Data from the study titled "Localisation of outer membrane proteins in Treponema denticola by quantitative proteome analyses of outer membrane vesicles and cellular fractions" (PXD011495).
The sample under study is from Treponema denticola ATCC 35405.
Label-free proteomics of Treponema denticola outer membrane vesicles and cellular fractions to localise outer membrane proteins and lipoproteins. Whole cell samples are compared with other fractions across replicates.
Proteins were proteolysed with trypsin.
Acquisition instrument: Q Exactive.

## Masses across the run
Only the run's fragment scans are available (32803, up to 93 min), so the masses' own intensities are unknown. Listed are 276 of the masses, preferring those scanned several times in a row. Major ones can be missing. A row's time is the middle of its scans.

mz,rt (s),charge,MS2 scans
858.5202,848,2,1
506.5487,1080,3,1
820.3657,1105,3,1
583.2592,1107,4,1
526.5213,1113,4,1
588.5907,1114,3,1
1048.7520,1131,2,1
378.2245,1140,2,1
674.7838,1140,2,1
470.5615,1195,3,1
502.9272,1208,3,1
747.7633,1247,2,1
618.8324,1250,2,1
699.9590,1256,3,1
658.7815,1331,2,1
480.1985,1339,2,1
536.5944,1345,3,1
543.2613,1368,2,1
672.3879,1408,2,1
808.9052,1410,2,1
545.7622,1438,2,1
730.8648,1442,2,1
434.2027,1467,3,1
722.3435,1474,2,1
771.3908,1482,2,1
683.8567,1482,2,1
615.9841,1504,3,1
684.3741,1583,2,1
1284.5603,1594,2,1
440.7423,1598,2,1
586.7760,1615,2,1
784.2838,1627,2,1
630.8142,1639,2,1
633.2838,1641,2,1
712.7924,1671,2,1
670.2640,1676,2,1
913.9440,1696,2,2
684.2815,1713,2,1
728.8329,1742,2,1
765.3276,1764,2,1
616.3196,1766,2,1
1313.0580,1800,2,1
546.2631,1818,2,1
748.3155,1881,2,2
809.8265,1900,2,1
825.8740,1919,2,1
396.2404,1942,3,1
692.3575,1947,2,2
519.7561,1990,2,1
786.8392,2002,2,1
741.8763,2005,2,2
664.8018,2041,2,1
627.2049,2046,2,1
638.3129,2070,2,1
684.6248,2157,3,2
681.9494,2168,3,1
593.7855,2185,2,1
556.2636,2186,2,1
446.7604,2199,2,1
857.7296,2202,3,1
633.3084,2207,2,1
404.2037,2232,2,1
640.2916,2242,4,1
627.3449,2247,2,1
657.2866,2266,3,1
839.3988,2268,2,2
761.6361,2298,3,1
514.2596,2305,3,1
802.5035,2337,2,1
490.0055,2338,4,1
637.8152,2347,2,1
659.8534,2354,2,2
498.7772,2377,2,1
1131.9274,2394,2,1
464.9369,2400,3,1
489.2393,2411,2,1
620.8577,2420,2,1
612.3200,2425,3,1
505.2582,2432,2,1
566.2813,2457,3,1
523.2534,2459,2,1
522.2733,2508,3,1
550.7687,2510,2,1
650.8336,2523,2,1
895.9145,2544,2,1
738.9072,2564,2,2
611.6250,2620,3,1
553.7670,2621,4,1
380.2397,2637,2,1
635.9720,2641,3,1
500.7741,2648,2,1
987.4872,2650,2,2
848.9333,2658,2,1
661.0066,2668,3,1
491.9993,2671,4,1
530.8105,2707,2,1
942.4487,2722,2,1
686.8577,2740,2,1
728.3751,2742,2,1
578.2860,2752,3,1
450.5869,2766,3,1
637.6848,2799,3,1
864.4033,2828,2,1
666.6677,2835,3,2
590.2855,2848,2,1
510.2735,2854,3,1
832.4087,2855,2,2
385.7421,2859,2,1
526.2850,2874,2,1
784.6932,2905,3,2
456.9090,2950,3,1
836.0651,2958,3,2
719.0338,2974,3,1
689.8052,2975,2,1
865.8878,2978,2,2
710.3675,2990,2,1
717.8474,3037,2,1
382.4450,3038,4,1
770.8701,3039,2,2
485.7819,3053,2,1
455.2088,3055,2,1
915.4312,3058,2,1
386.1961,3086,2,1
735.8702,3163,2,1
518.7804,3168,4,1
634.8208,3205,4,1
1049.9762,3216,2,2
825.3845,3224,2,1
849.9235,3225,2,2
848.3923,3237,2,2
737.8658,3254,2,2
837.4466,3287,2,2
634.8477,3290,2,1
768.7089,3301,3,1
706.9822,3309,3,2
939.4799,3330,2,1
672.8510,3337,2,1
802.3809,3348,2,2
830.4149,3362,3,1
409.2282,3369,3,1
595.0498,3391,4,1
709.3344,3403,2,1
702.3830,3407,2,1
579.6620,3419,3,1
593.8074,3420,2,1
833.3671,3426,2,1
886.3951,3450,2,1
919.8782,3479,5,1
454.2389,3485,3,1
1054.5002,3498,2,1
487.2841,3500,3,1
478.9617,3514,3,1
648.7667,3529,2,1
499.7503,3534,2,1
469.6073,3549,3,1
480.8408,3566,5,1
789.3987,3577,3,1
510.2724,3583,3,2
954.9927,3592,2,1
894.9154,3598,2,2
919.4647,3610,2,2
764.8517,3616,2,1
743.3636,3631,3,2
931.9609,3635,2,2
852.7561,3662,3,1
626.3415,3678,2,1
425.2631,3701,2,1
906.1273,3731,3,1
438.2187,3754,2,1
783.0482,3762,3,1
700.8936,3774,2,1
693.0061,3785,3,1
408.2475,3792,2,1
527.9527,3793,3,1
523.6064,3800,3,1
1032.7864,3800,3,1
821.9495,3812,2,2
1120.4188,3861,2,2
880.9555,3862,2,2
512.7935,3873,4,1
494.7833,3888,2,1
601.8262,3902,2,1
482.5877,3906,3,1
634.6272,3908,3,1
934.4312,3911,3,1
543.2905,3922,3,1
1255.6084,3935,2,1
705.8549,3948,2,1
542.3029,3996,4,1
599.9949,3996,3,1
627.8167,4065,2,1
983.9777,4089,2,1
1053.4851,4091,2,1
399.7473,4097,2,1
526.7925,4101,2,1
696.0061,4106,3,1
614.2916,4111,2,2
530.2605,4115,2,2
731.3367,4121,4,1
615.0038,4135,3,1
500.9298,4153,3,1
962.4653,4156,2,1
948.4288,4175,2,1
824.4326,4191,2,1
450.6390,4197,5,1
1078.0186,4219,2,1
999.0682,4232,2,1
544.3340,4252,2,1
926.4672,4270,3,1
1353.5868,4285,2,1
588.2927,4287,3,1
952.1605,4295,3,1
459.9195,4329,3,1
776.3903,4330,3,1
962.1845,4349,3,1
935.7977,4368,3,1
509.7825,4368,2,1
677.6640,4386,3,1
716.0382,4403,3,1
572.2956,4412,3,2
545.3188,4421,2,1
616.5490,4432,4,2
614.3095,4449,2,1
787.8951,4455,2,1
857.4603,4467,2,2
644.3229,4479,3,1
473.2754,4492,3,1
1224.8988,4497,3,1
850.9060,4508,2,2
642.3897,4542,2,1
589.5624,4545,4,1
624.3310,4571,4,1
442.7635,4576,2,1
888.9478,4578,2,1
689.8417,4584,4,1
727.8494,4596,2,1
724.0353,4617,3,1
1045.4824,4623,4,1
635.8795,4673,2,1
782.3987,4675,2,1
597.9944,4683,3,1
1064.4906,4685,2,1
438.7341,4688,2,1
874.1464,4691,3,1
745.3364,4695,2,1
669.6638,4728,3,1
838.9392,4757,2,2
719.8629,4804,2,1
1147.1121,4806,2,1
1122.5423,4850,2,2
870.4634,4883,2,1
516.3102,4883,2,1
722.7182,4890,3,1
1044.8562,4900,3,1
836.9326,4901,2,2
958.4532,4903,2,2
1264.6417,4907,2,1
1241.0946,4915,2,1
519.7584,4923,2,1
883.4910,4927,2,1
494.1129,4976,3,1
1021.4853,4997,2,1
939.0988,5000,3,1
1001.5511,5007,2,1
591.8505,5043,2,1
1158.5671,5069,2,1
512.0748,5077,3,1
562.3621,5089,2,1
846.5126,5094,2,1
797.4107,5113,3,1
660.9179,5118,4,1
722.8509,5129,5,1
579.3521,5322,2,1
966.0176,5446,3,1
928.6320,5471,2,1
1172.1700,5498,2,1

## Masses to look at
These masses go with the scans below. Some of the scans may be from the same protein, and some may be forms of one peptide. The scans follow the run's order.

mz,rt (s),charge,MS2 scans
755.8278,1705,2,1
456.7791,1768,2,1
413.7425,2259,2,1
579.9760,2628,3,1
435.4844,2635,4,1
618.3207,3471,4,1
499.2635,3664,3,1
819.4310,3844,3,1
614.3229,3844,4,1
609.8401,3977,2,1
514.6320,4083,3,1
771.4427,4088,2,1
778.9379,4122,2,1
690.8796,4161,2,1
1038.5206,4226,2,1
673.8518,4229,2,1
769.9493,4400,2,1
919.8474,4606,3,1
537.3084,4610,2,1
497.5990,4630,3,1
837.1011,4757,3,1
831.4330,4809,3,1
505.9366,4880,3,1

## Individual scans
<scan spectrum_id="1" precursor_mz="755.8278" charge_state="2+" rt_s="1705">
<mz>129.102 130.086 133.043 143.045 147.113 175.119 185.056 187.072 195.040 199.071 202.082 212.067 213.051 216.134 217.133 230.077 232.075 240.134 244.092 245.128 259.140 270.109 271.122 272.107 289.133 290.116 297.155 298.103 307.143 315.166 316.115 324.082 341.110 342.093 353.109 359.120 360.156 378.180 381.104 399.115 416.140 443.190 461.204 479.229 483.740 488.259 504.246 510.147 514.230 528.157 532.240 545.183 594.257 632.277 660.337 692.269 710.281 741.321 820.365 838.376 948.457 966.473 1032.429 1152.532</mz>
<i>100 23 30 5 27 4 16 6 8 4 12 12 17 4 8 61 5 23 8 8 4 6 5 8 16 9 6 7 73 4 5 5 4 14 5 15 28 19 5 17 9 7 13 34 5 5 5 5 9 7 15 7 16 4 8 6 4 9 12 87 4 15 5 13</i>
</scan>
Fragment ions:
147.113  y1
307.143  y2
378.180  y3
479.229  y4
594.257  y5
741.321  y6
838.376  y7
966.473  y8
483.740  y8^2
1152.532  y10
230.077  b2
359.120  b3
416.140  b4
545.183  b5
1032.429  b9
129.102  y1-18
130.086  y1-17
289.133  y2-18
290.116  y2-17
820.365  y7-18
948.457  y8-18
212.067  b2-18
213.051  b2-17
341.110  b3-18
342.093  b3-17
399.115  b4-17
528.157  b5-17
202.082  a2
187.072  int EG
217.133  int PF-28
232.075  int AC[+57.0215]
244.092  int NE
245.128  int PF
297.155  int GEK-18
298.103  int EGE-18
315.166  int GEK
316.115  int EGE
360.156  int PFD
461.204  int PFDT
532.240  int PFDTA
692.269  int PFDTAC[+57.0215]
133.043  imm(C(cam))
Suggested sequence: DNEGEKPFDTAC[+57.0215]K
How sure: secure, 99%
Protein: Ankyrin repeat protein (TDE_2693, Q73J83)

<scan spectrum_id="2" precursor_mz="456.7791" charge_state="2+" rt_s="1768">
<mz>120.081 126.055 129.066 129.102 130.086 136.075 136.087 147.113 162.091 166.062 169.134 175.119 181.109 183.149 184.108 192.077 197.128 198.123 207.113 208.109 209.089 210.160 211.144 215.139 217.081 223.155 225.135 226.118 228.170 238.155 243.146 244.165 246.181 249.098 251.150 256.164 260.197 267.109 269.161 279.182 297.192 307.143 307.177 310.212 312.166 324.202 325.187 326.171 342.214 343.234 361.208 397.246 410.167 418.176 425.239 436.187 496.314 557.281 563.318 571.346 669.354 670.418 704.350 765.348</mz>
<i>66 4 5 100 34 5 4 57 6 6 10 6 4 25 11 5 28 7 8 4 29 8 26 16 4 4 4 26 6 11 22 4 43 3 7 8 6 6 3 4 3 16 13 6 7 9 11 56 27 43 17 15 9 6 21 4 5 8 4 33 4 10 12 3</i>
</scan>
Fragment ions:
147.113  y1
246.181  y2
361.208  y3
571.346  y5
670.418  y6
243.146  b2
342.214  b3
129.102  y1-18
130.086  y1-17
228.170  y2-18
225.135  b2-18
226.118  b2-17
324.202  b3-18
325.187  b3-17
310.212  int VPI
326.171  int PID
425.239  int VPID
Suggested sequence: NKVPIDVK
How sure: secure, 99%
Protein: Ankyrin repeat protein (TDE_2693, Q73J83)

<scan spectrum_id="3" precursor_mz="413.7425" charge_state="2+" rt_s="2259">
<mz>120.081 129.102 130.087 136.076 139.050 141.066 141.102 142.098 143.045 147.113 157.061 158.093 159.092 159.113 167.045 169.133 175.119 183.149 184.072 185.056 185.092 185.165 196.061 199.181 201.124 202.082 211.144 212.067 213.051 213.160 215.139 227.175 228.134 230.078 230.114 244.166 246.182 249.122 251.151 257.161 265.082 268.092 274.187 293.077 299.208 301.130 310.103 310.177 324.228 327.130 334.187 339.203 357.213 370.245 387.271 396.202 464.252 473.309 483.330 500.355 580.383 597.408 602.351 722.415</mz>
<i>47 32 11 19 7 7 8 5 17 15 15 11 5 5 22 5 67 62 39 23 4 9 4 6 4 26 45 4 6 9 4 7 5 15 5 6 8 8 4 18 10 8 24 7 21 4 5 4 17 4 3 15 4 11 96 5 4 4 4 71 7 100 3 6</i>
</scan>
Fragment ions:
175.119  y1
274.187  y2
387.271  y3
500.355  y4
597.408  y5
299.208  y5^2
230.078  b2
327.130  b3
158.093  y1-17
257.161  y2-17
370.245  y3-17
483.330  y4-17
580.383  y5-17
212.067  b2-18
213.051  b2-17
310.103  b3-17
202.082  a2
183.149  int PI-28
185.165  int IV-28
199.181  int II-28
211.144  int PI
213.160  int IV
227.175  int II
324.228  int PII
Suggested sequence: NDPIIVR
How sure: secure, 98%
Protein: Ankyrin repeat protein (TDE_2693, Q73J83)

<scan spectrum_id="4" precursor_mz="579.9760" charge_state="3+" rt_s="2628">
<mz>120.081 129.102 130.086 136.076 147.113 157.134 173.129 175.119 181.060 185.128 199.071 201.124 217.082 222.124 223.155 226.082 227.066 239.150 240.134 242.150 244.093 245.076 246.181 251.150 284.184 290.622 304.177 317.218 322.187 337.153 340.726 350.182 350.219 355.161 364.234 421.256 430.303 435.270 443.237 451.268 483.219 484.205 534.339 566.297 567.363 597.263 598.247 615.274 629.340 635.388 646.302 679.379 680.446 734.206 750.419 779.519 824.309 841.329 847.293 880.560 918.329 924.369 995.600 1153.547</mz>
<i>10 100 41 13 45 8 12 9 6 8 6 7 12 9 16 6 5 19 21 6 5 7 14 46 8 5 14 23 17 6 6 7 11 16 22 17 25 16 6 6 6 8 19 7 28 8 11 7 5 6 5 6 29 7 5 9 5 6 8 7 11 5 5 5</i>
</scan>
Fragment ions:
147.113  y1
246.181  y2
317.218  y3
430.303  y4
567.363  y5
284.184  y5^2
680.446  y6
340.726  y6^2
779.519  y7
880.560  y8
615.274  b5
129.102  y1-18
130.086  y1-17
239.150  b2-18
240.134  b2-17
120.081  b2-18^2
355.161  b3-17
483.219  b4-18
484.205  b4-17
597.263  b5-18
598.247  b5-17
841.329  b7-17
1153.547  b10-18
646.302  b11-17^2
157.134  int LA-28
173.129  int TV-28
185.128  int LA
199.071  int DT-18
201.124  int TV
217.082  int DT
223.155  int LH-28
226.082  int EN-18
227.066  int DE-18
244.093  int EN
245.076  int DE
251.150  int LH
322.187  int HLA
350.219  int VLH
364.234  int LHL
421.256  int HLAV
435.270  int LHLA
451.268  int TVLH
Suggested sequence: QKDENQDTVLHLAVK
How sure: secure, 99%
Protein: Ankyrin repeat protein (TDE_2693, Q73J83)

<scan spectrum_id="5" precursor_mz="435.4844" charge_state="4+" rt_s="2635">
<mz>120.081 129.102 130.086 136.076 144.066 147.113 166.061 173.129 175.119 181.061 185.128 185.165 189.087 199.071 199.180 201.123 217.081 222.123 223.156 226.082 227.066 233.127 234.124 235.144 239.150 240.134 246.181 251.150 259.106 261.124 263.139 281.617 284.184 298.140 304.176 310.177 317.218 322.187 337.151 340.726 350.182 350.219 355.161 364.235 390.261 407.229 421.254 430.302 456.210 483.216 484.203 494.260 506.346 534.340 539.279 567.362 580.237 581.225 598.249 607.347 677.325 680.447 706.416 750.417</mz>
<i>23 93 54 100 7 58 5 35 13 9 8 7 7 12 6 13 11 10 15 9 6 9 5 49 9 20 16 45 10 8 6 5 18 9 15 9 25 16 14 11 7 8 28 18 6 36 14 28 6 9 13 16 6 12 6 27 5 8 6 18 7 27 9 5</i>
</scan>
Fragment ions:
147.113  y1
246.181  y2
317.218  y3
430.302  y4
567.362  y5
284.184  y5^2
680.447  y6
340.726  y6^2
390.261  y7^2
129.102  y1-18
130.086  y1-17
239.150  b2-18
240.134  b2-17
120.081  b2-18^2
355.161  b3-17
483.216  b4-18
484.203  b4-17
598.249  b5-17
322.187  int HLA
350.219  int VLH
364.235  int LHL
421.254  int HLAV
Suggested sequence: QKDENQDTVLHLAVK at M+1
How sure: secure, 99%
Protein: Ankyrin repeat protein (TDE_2693, Q73J83)

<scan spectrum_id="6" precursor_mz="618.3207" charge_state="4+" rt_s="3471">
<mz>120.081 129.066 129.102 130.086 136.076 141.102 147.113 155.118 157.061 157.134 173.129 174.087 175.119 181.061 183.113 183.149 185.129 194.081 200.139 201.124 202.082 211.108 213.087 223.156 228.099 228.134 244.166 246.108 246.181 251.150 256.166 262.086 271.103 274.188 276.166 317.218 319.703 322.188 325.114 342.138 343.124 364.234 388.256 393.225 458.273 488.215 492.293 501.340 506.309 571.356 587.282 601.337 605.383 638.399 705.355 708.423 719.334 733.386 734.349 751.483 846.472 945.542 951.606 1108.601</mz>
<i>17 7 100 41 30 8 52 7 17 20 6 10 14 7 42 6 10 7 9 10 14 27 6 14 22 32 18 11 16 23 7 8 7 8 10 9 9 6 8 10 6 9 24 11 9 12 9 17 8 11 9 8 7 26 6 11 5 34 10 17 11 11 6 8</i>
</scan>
Fragment ions:
147.113  y1
246.181  y2
317.218  y3
388.256  y4
501.340  y5
638.399  y6
319.703  y6^2
751.483  y7
951.606  y9
228.134  b2
129.102  y1-18
130.086  y1-17
211.108  b2-17
200.139  a2
228.099  int SSA-18
246.108  int SSA
256.166  int IAA
322.188  int HIA
364.234  int LLH
393.225  int HIAA
Suggested sequence: LNSSAINM[+15.9949]KDEEGNSLLHIAAVK
How sure: probable, 90%
Protein: Ankyrin repeat protein (TDE_2693, Q73J83)
Probable co-eluting peptide: KYVLPNFEVK, 2+, precursor 618.85. Ions: y6 733.386, y7 846.472, y8 945.542, y9 1108.601

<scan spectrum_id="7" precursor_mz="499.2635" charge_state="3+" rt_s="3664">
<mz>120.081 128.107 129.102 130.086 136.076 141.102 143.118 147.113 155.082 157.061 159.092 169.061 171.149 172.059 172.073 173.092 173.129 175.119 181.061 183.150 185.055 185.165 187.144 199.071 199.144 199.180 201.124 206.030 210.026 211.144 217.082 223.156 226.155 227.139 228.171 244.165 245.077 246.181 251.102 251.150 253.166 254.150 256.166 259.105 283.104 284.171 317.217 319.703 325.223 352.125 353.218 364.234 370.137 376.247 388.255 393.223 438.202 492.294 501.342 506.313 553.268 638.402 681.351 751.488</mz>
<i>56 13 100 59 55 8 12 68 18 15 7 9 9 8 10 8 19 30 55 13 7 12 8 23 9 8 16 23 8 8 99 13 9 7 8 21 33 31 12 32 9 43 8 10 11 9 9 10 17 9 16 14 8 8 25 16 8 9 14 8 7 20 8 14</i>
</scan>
Relative to scan 6, the neutral mass is about 974.49 Da lighter. Recurring here: that scan's y1, y2, y3, y4, y5, y6, y6^2 and y7.
Fragment ions:
147.113  y1
246.181  y2
317.217  y3
388.255  y4
501.342  y5
638.402  y6
319.703  y6^2
751.488  y7
376.247  y7^2
245.077  b2
129.102  y1-18
130.086  y1-17
228.171  y2-18
217.082  a2
256.166  int IAA
259.105  int GNS
364.234  int LLH
393.223  int HIAA
Suggested sequence: DEEGNSLLHIAAVK
How sure: secure, 99%
Protein: Ankyrin repeat protein (TDE_2693, Q73J83)

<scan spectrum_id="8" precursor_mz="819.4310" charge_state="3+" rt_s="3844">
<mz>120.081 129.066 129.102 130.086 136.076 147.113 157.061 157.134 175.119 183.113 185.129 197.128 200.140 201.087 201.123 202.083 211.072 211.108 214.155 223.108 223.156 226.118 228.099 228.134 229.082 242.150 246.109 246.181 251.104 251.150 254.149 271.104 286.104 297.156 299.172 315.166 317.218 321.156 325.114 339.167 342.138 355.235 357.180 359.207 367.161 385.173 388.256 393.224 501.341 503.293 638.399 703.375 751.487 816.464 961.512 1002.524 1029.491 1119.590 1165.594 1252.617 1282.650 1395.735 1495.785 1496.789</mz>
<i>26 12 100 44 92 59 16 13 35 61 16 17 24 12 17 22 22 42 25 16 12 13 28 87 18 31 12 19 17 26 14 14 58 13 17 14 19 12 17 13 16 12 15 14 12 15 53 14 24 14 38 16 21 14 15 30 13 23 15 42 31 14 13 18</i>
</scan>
Fragment ions:
147.113  y1
246.181  y2
317.218  y3
388.256  y4
501.341  y5
638.399  y6
751.487  y7
1495.785  y14
228.134  b2
315.166  b3
129.102  y1-18
130.086  y1-17
211.108  b2-17
297.156  b3-18
385.173  b4-17
200.140  a2
228.099  int SSA-18
242.150  int AAV
246.109  int SSA
299.172  int AIN
355.235  int IAAV
393.224  int HIAA
1496.789  y14 M+1
Suggested sequence: LNSSAINMKDEEGNSLLHIAAVK at M+2
How sure: probable, 90%
Protein: Ankyrin repeat protein (TDE_2693, Q73J83)

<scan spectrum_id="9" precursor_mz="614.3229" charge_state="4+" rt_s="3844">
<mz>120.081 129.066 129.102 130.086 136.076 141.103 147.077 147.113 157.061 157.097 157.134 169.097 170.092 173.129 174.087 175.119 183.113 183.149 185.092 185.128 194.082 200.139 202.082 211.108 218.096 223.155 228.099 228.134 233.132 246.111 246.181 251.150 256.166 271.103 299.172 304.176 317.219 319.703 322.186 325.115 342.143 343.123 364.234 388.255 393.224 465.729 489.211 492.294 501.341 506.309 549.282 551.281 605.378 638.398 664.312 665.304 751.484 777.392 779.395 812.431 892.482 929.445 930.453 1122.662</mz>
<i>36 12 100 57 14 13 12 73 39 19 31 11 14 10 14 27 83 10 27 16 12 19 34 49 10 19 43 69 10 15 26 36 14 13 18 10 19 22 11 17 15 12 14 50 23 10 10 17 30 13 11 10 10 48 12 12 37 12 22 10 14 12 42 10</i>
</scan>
Against scan 6, this peptide measures about 15.99 Da lighter. Recurring here: that scan's y1, y2, y3, y4, y5, y6, y6^2 and y7.
Fragment ions:
147.113  y1
246.181  y2
317.219  y3
388.255  y4
501.341  y5
638.398  y6
319.703  y6^2
751.484  y7
1122.662  y11
812.431  y15^2
228.134  b2
129.102  y1-18
130.086  y1-17
211.108  b2-17
200.139  a2
228.099  int SSA-18
246.111  int SSA
256.166  int IAA
299.172  int AIN
322.186  int HIA
364.234  int LLH
393.224  int HIAA
489.211  int NMKD
Suggested sequence: LNSSAINMKDEEGNSLLHIAAVK
How sure: probable, 90%
Protein: Ankyrin repeat protein (TDE_2693, Q73J83)

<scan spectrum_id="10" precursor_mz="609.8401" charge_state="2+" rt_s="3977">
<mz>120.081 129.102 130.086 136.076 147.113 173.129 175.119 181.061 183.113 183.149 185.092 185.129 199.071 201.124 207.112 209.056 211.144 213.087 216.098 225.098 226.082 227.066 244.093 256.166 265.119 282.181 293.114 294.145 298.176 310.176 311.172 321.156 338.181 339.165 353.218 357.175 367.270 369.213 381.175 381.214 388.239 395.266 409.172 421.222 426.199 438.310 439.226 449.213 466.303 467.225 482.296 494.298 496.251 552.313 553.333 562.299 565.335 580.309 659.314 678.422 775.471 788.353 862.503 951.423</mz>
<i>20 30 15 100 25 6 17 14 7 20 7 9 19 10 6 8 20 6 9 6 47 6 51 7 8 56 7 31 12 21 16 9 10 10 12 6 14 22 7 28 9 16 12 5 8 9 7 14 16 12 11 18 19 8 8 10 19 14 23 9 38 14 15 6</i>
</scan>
Fragment ions:
147.113  y1
310.176  y2
381.214  y3
494.298  y4
565.335  y5
678.422  y6
775.471  y7
388.239  y7^2
862.503  y8
244.093  b2
357.175  b3
129.102  y1-18
130.086  y1-17
226.082  b2-18
227.066  b2-17
339.165  b3-18
426.199  b4-18
216.098  a2
173.129  int LS-28
183.113  int LS-18
183.149  int PL-28
185.092  int SP
185.129  int LA
201.124  int LS
211.144  int PL
256.166  int AIA
282.181  int PLA
298.176  int LSP
369.213  int SPLA
395.266  int PLAI
466.303  int PLAIA
136.076  imm(Y)
Suggested sequence: ENLSPLAIAYK
How sure: secure, 99%
Protein: Ankyrin repeat protein (TDE_2693, Q73J83)
Probable co-eluting peptide: ELSHLPSLYEYSAYR, 3+, precursor 609.97. Ions: y1 175.119, y2 338.181, b4 467.225, y4 496.251, b5 580.309, y5 659.314, y6 788.353, y7 951.423

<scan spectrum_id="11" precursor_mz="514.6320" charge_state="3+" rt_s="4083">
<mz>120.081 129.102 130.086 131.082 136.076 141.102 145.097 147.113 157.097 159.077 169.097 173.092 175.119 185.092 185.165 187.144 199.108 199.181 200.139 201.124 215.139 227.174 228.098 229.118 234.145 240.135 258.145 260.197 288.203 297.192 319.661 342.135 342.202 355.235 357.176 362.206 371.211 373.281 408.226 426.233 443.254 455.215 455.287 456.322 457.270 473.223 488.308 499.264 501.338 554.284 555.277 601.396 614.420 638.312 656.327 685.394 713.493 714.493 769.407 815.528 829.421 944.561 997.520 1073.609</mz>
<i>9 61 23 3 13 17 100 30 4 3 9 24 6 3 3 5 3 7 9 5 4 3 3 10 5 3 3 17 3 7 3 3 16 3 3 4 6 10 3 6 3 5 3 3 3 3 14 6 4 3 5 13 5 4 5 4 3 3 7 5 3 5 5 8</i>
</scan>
Fragment ions:
147.113  y1
260.197  y2
373.281  y3
187.144  y3^2
488.308  y4
601.396  y5
815.528  y7
944.561  y8
1073.609  y9
685.394  y12^2
457.270  y12^3
173.092  b2
129.102  y1-18
130.086  y1-17
145.097  a2
141.102  int AP-28
169.097  int AP
199.181  int LI-28
200.139  int AK
201.124  int ID-28
215.139  int TL
227.174  int LI
229.118  int ID
240.135  int APA
258.145  int KE
297.192  int PAK
342.202  int LID
426.233  int PAKE
455.287  int LIDL
473.223  int EETL
555.277  int PAKEE
656.327  int PAKEET
Suggested sequence: TAPAKEETLIDLIK
How sure: secure, 99%
Protein: Ankyrin repeat protein (TDE_2693, Q73J83)

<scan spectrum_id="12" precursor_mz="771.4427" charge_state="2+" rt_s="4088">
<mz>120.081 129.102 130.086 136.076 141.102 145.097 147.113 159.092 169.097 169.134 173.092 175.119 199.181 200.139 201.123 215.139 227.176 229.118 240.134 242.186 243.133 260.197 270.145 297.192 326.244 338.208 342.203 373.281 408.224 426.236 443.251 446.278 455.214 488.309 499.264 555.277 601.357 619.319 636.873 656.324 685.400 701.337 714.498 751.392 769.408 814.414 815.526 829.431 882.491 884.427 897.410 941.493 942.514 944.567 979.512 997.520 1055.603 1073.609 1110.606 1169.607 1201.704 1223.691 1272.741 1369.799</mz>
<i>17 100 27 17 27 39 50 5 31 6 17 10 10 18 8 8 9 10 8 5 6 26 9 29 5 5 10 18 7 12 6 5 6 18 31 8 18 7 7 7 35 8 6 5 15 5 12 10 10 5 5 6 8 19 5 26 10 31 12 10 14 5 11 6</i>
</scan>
Same neutral mass as scan 11, at another charge and at about the same time. The peaks in common include that scan's y1, y2, y3, y4, y7, y8, y9 and y12^2.
Fragment ions:
147.113  y1
260.197  y2
373.281  y3
488.309  y4
815.526  y7
944.567  y8
1073.609  y9
1201.704  y10
601.357  y10^2
1272.741  y11
636.873  y11^2
1369.799  y12
685.400  y12^2
173.092  b2
270.145  b3
941.493  b9
1169.607  b11
129.102  y1-18
130.086  y1-17
242.186  y2-18
1055.603  y9-18
145.097  a2
141.102  int AP-28
169.097  int AP
199.181  int LI-28
200.139  int AK
201.123  int ID-28
215.139  int TL
227.176  int LI
229.118  int ID
240.134  int APA
297.192  int PAK
342.203  int LID
426.236  int PAKE
443.251  int TLID
555.277  int PAKEE
656.324  int PAKEET
Suggested sequence: TAPAKEETLIDLIK
How sure: secure, 99%
Protein: Ankyrin repeat protein (TDE_2693, Q73J83)

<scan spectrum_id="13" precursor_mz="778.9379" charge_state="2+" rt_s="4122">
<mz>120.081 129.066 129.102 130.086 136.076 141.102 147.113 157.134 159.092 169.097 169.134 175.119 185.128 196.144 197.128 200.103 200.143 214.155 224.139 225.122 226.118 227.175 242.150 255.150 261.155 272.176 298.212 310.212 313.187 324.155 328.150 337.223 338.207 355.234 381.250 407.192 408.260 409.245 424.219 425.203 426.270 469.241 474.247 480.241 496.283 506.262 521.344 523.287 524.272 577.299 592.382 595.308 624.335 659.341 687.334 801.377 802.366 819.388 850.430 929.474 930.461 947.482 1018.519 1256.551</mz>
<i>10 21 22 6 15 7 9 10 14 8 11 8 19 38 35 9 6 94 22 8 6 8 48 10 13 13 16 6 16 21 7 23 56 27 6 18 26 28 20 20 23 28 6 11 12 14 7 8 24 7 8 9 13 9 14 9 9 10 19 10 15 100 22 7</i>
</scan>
Fragment ions:
147.113  y1
261.155  y2
424.219  y3
523.287  y4
624.335  y5
850.430  y7
947.482  y8
474.247  y8^2
1018.519  y9
242.150  b2
355.234  b3
426.270  b4
129.102  y1-18
130.086  y1-17
407.192  y3-17
506.262  y4-17
929.474  y8-18
930.461  y8-17
224.139  b2-18
225.122  b2-17
337.223  b3-18
338.207  b3-17
408.260  b4-18
409.245  b4-17
521.344  b5-18
592.382  b6-18
214.155  a2
141.102  int AP-28
157.134  int LA-28
169.097  int AP
185.128  int LA
227.175  int IL
298.212  int ILA
324.155  int PPE
328.150  int PET
425.203  int PPET
524.272  int PPETV
687.334  int PPETVY
136.076  imm(Y)
Suggested sequence: QILAIAPPETVYNK
How sure: secure, 99%
Protein: Ankyrin repeat protein (TDE_2693, Q73J83)

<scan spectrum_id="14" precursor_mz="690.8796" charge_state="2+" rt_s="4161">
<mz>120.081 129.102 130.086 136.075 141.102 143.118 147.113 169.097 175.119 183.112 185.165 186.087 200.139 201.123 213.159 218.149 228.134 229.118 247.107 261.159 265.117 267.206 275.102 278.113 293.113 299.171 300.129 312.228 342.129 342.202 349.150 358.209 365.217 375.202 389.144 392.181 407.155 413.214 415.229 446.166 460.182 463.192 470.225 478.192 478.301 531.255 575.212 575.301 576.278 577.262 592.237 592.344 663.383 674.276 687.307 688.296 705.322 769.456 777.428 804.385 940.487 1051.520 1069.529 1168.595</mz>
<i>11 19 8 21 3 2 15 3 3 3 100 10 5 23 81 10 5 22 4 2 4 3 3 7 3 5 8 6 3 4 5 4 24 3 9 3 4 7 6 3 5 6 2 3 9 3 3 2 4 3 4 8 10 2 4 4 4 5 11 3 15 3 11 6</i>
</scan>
Fragment ions:
147.113  y1
218.149  y2
365.217  y3
478.301  y4
592.344  y5
663.383  y6
777.428  y7
940.487  y8
1069.529  y9
1168.595  y10
213.159  b2
312.228  b3
129.102  y1-18
130.086  y1-17
200.139  y2-18
201.123  y2-17
1051.520  y9-18
185.165  a2
186.087  int NA
228.134  int NI
229.118  int VE
261.159  int IF
265.117  int EY-28
275.102  int EY-18
278.113  int YN
293.113  int EY
299.171  int ANI
300.129  int NAN
342.202  int LVE
349.150  int YNA
375.202  int NIF
389.144  int EYN-18
392.181  int VEY
407.155  int EYN
413.214  int NANI
463.192  int YNAN
478.192  int EYNA
120.081  imm(F)
136.075  imm(Y)
Suggested sequence: VLVEYNANIFAK
How sure: secure, 99%
Protein: Ankyrin repeat protein (TDE_2693, Q73J83)

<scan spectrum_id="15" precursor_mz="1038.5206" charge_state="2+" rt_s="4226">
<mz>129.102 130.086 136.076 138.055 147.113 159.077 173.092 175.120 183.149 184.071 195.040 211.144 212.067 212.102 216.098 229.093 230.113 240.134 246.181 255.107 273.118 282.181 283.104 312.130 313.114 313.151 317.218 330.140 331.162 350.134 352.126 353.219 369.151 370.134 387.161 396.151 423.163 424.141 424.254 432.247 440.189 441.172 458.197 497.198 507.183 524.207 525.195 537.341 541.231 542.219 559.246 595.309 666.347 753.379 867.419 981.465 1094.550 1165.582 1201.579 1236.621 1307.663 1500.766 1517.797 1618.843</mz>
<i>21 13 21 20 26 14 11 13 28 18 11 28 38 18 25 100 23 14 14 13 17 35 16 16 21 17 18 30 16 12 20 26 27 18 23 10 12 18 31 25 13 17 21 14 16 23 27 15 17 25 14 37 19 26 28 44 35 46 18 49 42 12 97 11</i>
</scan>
Fragment ions:
147.113  y1
246.181  y2
317.218  y3
432.247  y4
595.309  y5
666.347  y6
753.379  y7
867.419  y8
981.465  y9
1094.550  y10
1165.582  y11
1236.621  y12
1307.663  y13
1517.797  y15
1618.843  y16
229.093  b2
330.140  b3
387.161  b4
458.197  b5
559.246  b6
129.102  y1-18
130.086  y1-17
1500.766  y15-17
212.067  b2-17
312.130  b3-18
313.114  b3-17
369.151  b4-18
370.134  b4-17
440.189  b5-18
441.172  b5-17
541.231  b6-18
542.219  b6-17
159.077  int TG
173.092  int AT
183.149  int PL-28
211.144  int PL
212.102  int TGA-18
216.098  int NT
230.113  int TGA
255.107  int NTG-18
273.118  int NTG
282.181  int PLA
331.162  int TGAT
350.134  int AYD
353.219  int PLAA
424.254  int PLAAA
537.341  int PLAAAL
136.076  imm(Y)
Suggested sequence: NNTGATPLAAALNNSAYDAVK
How sure: secure, 99%
Protein: Ankyrin repeat protein (TDE_2693, Q73J83)

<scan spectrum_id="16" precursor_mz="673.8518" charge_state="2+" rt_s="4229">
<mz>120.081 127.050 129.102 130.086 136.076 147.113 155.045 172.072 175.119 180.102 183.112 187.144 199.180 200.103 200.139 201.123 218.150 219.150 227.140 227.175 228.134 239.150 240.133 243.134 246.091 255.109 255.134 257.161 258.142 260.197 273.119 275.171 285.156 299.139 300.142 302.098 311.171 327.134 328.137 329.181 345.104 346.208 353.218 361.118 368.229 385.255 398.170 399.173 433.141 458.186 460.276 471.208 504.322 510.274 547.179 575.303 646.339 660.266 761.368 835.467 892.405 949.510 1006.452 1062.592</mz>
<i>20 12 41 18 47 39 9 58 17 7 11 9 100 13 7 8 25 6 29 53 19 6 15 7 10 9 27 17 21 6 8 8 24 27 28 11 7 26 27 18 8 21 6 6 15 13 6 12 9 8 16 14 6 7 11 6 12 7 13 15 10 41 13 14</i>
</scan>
Fragment ions:
147.113  y1
218.150  y2
460.276  y4
575.303  y5
646.339  y6
761.368  y7
892.405  y8
1006.452  y9
227.175  b2
129.102  y1-18
130.086  y1-17
200.139  y2-18
201.123  y2-17
329.181  y3-18
199.180  a2
302.098  int DAD
361.118  int NMD
433.141  int MDAD
Suggested sequence: LLINMDADIEAK at M+1
How sure: probable, 90%
Protein: Ankyrin repeat protein (TDE_2693, Q73J83)

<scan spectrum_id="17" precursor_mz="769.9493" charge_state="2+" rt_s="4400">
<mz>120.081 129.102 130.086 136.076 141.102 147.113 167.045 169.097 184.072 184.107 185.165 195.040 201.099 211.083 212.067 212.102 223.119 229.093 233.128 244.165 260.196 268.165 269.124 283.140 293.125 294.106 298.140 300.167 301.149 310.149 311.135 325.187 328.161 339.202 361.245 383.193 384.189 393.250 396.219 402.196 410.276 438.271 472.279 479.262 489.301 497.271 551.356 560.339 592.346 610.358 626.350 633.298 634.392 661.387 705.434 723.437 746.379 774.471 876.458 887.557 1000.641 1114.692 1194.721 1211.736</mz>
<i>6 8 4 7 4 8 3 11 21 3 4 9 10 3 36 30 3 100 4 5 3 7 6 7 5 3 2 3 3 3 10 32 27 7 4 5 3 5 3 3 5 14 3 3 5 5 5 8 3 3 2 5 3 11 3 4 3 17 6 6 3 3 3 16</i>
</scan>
Fragment ions:
147.113  y1
260.196  y2
361.245  y3
489.301  y4
560.339  y5
661.387  y6
774.471  y7
887.557  y8
1000.641  y9
1114.692  y10
1211.736  y11
229.093  b2
328.161  b3
129.102  y1-18
130.086  y1-17
472.279  y4-17
211.083  b2-18
212.067  b2-17
310.149  b3-18
311.135  b3-17
201.099  a2
300.167  a3
184.107  int PN-28
212.102  int PN
283.140  int TAQ-18
301.149  int TAQ
325.187  int PNL
402.196  int TAQT
438.271  int PNLI
551.356  int PNLIL
Suggested sequence: NNVPNLILTAQTIK
How sure: secure, 99%
Protein: Ankyrin repeat protein (TDE_2693, Q73J83)

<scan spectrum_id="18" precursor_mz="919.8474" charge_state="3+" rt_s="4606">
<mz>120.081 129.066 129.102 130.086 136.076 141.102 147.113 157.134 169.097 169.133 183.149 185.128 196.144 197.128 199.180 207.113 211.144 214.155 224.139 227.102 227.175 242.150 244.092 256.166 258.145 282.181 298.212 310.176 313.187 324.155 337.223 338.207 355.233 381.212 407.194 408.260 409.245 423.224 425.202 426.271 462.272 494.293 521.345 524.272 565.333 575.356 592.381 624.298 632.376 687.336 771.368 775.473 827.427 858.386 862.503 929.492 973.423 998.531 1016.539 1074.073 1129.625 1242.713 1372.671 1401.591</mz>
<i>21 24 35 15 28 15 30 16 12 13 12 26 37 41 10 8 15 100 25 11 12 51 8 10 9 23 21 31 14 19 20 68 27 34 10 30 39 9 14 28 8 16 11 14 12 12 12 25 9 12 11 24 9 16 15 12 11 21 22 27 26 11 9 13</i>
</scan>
Fragment ions:
147.113  y1
310.176  y2
381.212  y3
494.293  y4
565.333  y5
775.473  y7
862.503  y8
1074.073  y19^2
242.150  b2
355.233  b3
426.271  b4
129.102  y1-18
130.086  y1-17
1016.539  y18-18^2
224.139  b2-18
337.223  b3-18
338.207  b3-17
408.260  b4-18
409.245  b4-17
521.345  b5-18
592.381  b6-18
214.155  a2
141.102  int AP-28
157.134  int LA-28
169.097  int AP
183.149  int PL-28
185.128  int LA
199.180  int IL-28
211.144  int PL
227.102  int PE
227.175  int IL
244.092  int EN
256.166  int AIA
258.145  int KE
282.181  int IAP
298.212  int ILA
324.155  int PPE
425.202  int PPET
524.272  int PPETV
687.336  int PPETVY
136.076  imm(Y)
Suggested sequence: QILAIAPPETVYNKENLSPLAIAYK at M+1
How sure: probable, 90%
Protein: Ankyrin repeat protein (TDE_2693, Q73J83)

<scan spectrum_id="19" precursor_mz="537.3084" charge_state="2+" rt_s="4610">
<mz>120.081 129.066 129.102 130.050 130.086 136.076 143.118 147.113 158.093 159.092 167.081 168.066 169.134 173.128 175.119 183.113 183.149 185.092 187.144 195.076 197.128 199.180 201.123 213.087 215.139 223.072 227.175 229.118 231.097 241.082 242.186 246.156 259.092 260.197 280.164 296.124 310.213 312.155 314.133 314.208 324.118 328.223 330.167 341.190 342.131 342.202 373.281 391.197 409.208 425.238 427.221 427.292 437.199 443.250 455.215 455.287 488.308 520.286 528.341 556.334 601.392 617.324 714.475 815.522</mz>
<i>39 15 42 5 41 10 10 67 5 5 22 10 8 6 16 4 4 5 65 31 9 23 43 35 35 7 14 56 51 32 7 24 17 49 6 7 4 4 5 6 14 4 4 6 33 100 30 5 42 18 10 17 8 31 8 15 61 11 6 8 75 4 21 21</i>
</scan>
Against scan 12, this peptide measures about 468.27 Da lighter. Shared peaks include scan 12's y1, y2, y3, y4 and y7.
Fragment ions:
147.113  y1
260.197  y2
373.281  y3
488.308  y4
601.392  y5
714.475  y6
815.522  y7
259.092  b2
129.102  y1-18
130.086  y1-17
242.186  y2-18
241.082  b2-18
342.131  b3-18
455.215  b4-18
231.097  a2
310.213  int TLI-18
328.223  int TLI
342.202  int LID
443.250  int TLID
455.287  int LIDL
Suggested sequence: EETLIDLIK
How sure: secure, 99%
Protein: Ankyrin repeat protein (TDE_2693, Q73J83)

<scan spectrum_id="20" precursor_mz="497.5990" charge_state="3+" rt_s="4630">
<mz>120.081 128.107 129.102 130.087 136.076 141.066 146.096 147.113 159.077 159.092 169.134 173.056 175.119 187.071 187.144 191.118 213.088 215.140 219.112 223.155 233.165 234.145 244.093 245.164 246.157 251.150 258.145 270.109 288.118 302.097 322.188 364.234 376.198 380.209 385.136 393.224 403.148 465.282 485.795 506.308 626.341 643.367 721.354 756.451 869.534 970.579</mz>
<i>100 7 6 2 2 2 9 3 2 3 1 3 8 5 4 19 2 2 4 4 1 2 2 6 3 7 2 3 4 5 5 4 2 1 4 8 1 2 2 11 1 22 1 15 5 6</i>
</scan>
Fragment ions:
175.119  y1
246.157  y2
393.224  y3
506.308  y4
643.367  y5
322.188  y5^2
756.451  y6
869.534  y7
970.579  y8
485.795  y8^2
219.112  b2
376.198  y3-17
626.341  y5-17
191.118  a2
159.077  int AD-28
173.056  int DG
187.071  int AD
187.144  int TL-28
215.140  int TL
223.155  int LH-28
244.093  int ADG
251.150  int LH
270.109  int GET-18
288.118  int GET
302.097  int DGE
364.234  int LLH
403.148  int DGET
465.282  int TLLH
120.081  imm(F)
Suggested sequence: FADGETLLHIFAR at M+1
How sure: secure, 99%
Protein: Ankyrin repeat protein (TDE_2693, Q73J83)

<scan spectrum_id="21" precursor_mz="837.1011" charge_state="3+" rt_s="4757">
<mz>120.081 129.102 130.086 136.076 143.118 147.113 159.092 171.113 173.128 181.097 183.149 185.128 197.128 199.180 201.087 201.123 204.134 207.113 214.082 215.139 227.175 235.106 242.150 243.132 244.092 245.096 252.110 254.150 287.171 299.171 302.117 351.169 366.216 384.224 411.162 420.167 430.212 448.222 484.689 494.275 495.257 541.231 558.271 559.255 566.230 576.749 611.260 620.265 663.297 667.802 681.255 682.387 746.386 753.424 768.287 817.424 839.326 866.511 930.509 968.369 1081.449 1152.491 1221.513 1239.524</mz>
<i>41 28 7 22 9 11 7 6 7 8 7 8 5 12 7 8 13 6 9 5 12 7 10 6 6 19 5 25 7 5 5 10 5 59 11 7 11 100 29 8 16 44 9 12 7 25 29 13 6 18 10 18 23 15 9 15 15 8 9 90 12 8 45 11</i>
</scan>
Fragment ions:
147.113  y1
204.134  y2
351.169  y3
448.222  y4
746.386  y7
817.424  y8
930.509  y9
252.110  b2
566.230  b5
681.255  b6
768.287  b7
839.326  b8
420.167  b8^2
968.369  b9
484.689  b9^2
1081.449  b10
541.231  b10^2
1152.491  b11
576.749  b11^2
1239.524  b12
620.265  b12^2
129.102  y1-18
130.086  y1-17
287.171  y3-64
384.224  y4-64
430.212  y4-18
559.255  y5-17
682.387  y7-64
753.424  y8-64
866.511  y9-64
411.162  b8-18^2
1221.513  b12-18
611.260  b12-18^2
667.802  b13-18^2
143.118  int GI-28
171.113  int GI
173.128  int SI-28
185.128  int IA
199.180  int IL-28
201.087  int AE
201.123  int SI
215.139  int EI-28
227.175  int IL
242.150  int IQ
243.132  int EI
245.096  int PM[+15.9949]
299.171  int GIQ
302.117  int PM[+15.9949]G
Suggested sequence: HNNAEDSAEIASILLLAGIQPM[+15.9949]GK at M+1
How sure: secure, 99%
Protein: Ankyrin repeat protein (TDE_2693, Q73J83)

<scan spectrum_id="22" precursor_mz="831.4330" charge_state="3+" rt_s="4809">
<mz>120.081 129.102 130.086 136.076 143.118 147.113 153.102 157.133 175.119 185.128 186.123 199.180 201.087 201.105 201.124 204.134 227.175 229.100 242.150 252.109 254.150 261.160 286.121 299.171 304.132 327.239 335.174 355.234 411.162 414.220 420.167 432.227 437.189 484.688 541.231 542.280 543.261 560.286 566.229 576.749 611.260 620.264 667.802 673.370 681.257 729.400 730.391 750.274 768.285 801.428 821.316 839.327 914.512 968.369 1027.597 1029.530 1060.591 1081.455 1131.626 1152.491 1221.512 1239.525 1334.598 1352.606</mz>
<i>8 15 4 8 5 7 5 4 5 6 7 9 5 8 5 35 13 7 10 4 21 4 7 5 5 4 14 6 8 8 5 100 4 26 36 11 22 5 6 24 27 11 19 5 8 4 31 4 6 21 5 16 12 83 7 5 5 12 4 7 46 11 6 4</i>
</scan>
Fragment ions:
147.113  y1
204.134  y2
335.174  y3
432.227  y4
560.286  y5
673.370  y6
730.391  y7
801.428  y8
914.512  y9
1027.597  y10
252.109  b2
437.189  b4
566.229  b5
681.257  b6
768.285  b7
839.327  b8
420.167  b8^2
968.369  b9
484.688  b9^2
1081.455  b10
541.231  b10^2
1152.491  b11
576.749  b11^2
1239.525  b12
620.264  b12^2
1352.606  b13
129.102  y1-18
130.086  y1-17
186.123  y2-18
543.261  y5-17
750.274  b7-18
821.316  b8-18
411.162  b8-18^2
1221.512  b12-18
611.260  b12-18^2
1334.598  b13-18
667.802  b13-18^2
157.133  int IA-28
185.128  int IA
199.180  int IL-28
201.087  int AE
201.105  int PM-28
201.124  int SI
227.175  int IL
229.100  int PM
242.150  int IQ
286.121  int PMG
299.171  int GIQ
355.234  int LLAG
Suggested sequence: HNNAEDSAEIASILLLAGIQPMGK
How sure: secure, 99%
Protein: Ankyrin repeat protein (TDE_2693, Q73J83)

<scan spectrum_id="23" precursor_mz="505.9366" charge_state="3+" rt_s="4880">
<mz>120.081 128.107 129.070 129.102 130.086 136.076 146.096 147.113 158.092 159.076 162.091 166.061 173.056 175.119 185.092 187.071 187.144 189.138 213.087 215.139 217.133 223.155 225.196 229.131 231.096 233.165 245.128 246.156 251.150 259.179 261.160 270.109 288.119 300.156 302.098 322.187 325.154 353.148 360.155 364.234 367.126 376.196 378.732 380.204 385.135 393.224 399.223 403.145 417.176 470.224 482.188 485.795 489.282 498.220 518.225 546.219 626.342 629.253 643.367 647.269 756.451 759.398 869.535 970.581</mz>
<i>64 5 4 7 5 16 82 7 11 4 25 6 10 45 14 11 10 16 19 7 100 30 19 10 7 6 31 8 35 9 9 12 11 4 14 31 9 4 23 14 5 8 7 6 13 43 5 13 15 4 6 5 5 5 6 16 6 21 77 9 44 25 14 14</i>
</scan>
Fragment ions:
175.119  y1
246.156  y2
393.224  y3
643.367  y5
322.187  y5^2
756.451  y6
378.732  y6^2
869.535  y7
970.581  y8
485.795  y8^2
245.128  b2
360.155  b3
417.176  b4
546.219  b5
647.269  b6
158.092  y1-17
229.131  y2-17
376.196  y3-17
489.282  y4-17
626.342  y5-17
629.253  b6-18
146.096  a1
217.133  a2
518.225  a5
159.076  int AD-28
173.056  int DG
187.071  int AD
187.144  int TL-28
213.087  int ET-18
215.139  int TL
223.155  int LH-28
231.096  int ET
233.165  int IF-28
251.150  int LH
261.160  int IF
270.109  int GET-18
288.119  int GET
302.098  int DGE
364.234  int LLH
403.145  int DGET
120.081  imm(F)
Suggested sequence: [+26.0157]-FADGETLLHIFAR
How sure: probable, 90%
Protein: Ankyrin repeat protein (TDE_2693, Q73J83)

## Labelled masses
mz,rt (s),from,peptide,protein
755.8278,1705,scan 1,DNEGEKPFDTAC[+57.0215]K,Ankyrin repeat protein (Q73J83)
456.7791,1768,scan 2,NKVPIDVK,Ankyrin repeat protein (Q73J83)
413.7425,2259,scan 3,NDPIIVR,Ankyrin repeat protein (Q73J83)
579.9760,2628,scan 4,QKDENQDTVLHLAVK,Ankyrin repeat protein (Q73J83)
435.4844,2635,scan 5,QKDENQDTVLHLAVK at M+1,Ankyrin repeat protein (Q73J83)
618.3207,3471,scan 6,LNSSAINM[+15.9949]KDEEGNSLLHIAAVK,Ankyrin repeat protein (Q73J83)
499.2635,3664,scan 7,DEEGNSLLHIAAVK,Ankyrin repeat protein (Q73J83)
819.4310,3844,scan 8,LNSSAINMKDEEGNSLLHIAAVK at M+2,Ankyrin repeat protein (Q73J83)
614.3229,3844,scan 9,LNSSAINMKDEEGNSLLHIAAVK,Ankyrin repeat protein (Q73J83)
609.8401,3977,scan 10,ENLSPLAIAYK,Ankyrin repeat protein (Q73J83)
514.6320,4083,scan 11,TAPAKEETLIDLIK,Ankyrin repeat protein (Q73J83)
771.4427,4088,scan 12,TAPAKEETLIDLIK,Ankyrin repeat protein (Q73J83)
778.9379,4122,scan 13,QILAIAPPETVYNK,Ankyrin repeat protein (Q73J83)
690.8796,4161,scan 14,VLVEYNANIFAK,Ankyrin repeat protein (Q73J83)
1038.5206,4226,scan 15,NNTGATPLAAALNNSAYDAVK,Ankyrin repeat protein (Q73J83)
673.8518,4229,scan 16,LLINMDADIEAK at M+1,Ankyrin repeat protein (Q73J83)
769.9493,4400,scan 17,NNVPNLILTAQTIK,Ankyrin repeat protein (Q73J83)
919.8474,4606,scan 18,QILAIAPPETVYNKENLSPLAIAYK at M+1,Ankyrin repeat protein (Q73J83)
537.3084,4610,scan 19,EETLIDLIK,Ankyrin repeat protein (Q73J83)
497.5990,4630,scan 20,FADGETLLHIFAR at M+1,Ankyrin repeat protein (Q73J83)
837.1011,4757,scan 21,HNNAEDSAEIASILLLAGIQPM[+15.9949]GK at M+1,Ankyrin repeat protein (Q73J83)
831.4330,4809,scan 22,HNNAEDSAEIASILLLAGIQPMGK,Ankyrin repeat protein (Q73J83)
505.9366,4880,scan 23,[+26.0157]-FADGETLLHIFAR,Ankyrin repeat protein (Q73J83)

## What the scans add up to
- Scans 1, 2, 3, 4, 5, 6, 7, 8, 9, 10, 11, 12, 13, 14, 15, 16, 17, 18, 19, 20, 21, 22 and 23: 17 peptides of Ankyrin repeat protein (TDE_2693, Q73J83). These scans cover residues 30-43, 54-170, 179-227, 245-257 and 270-277 of its 933 residues.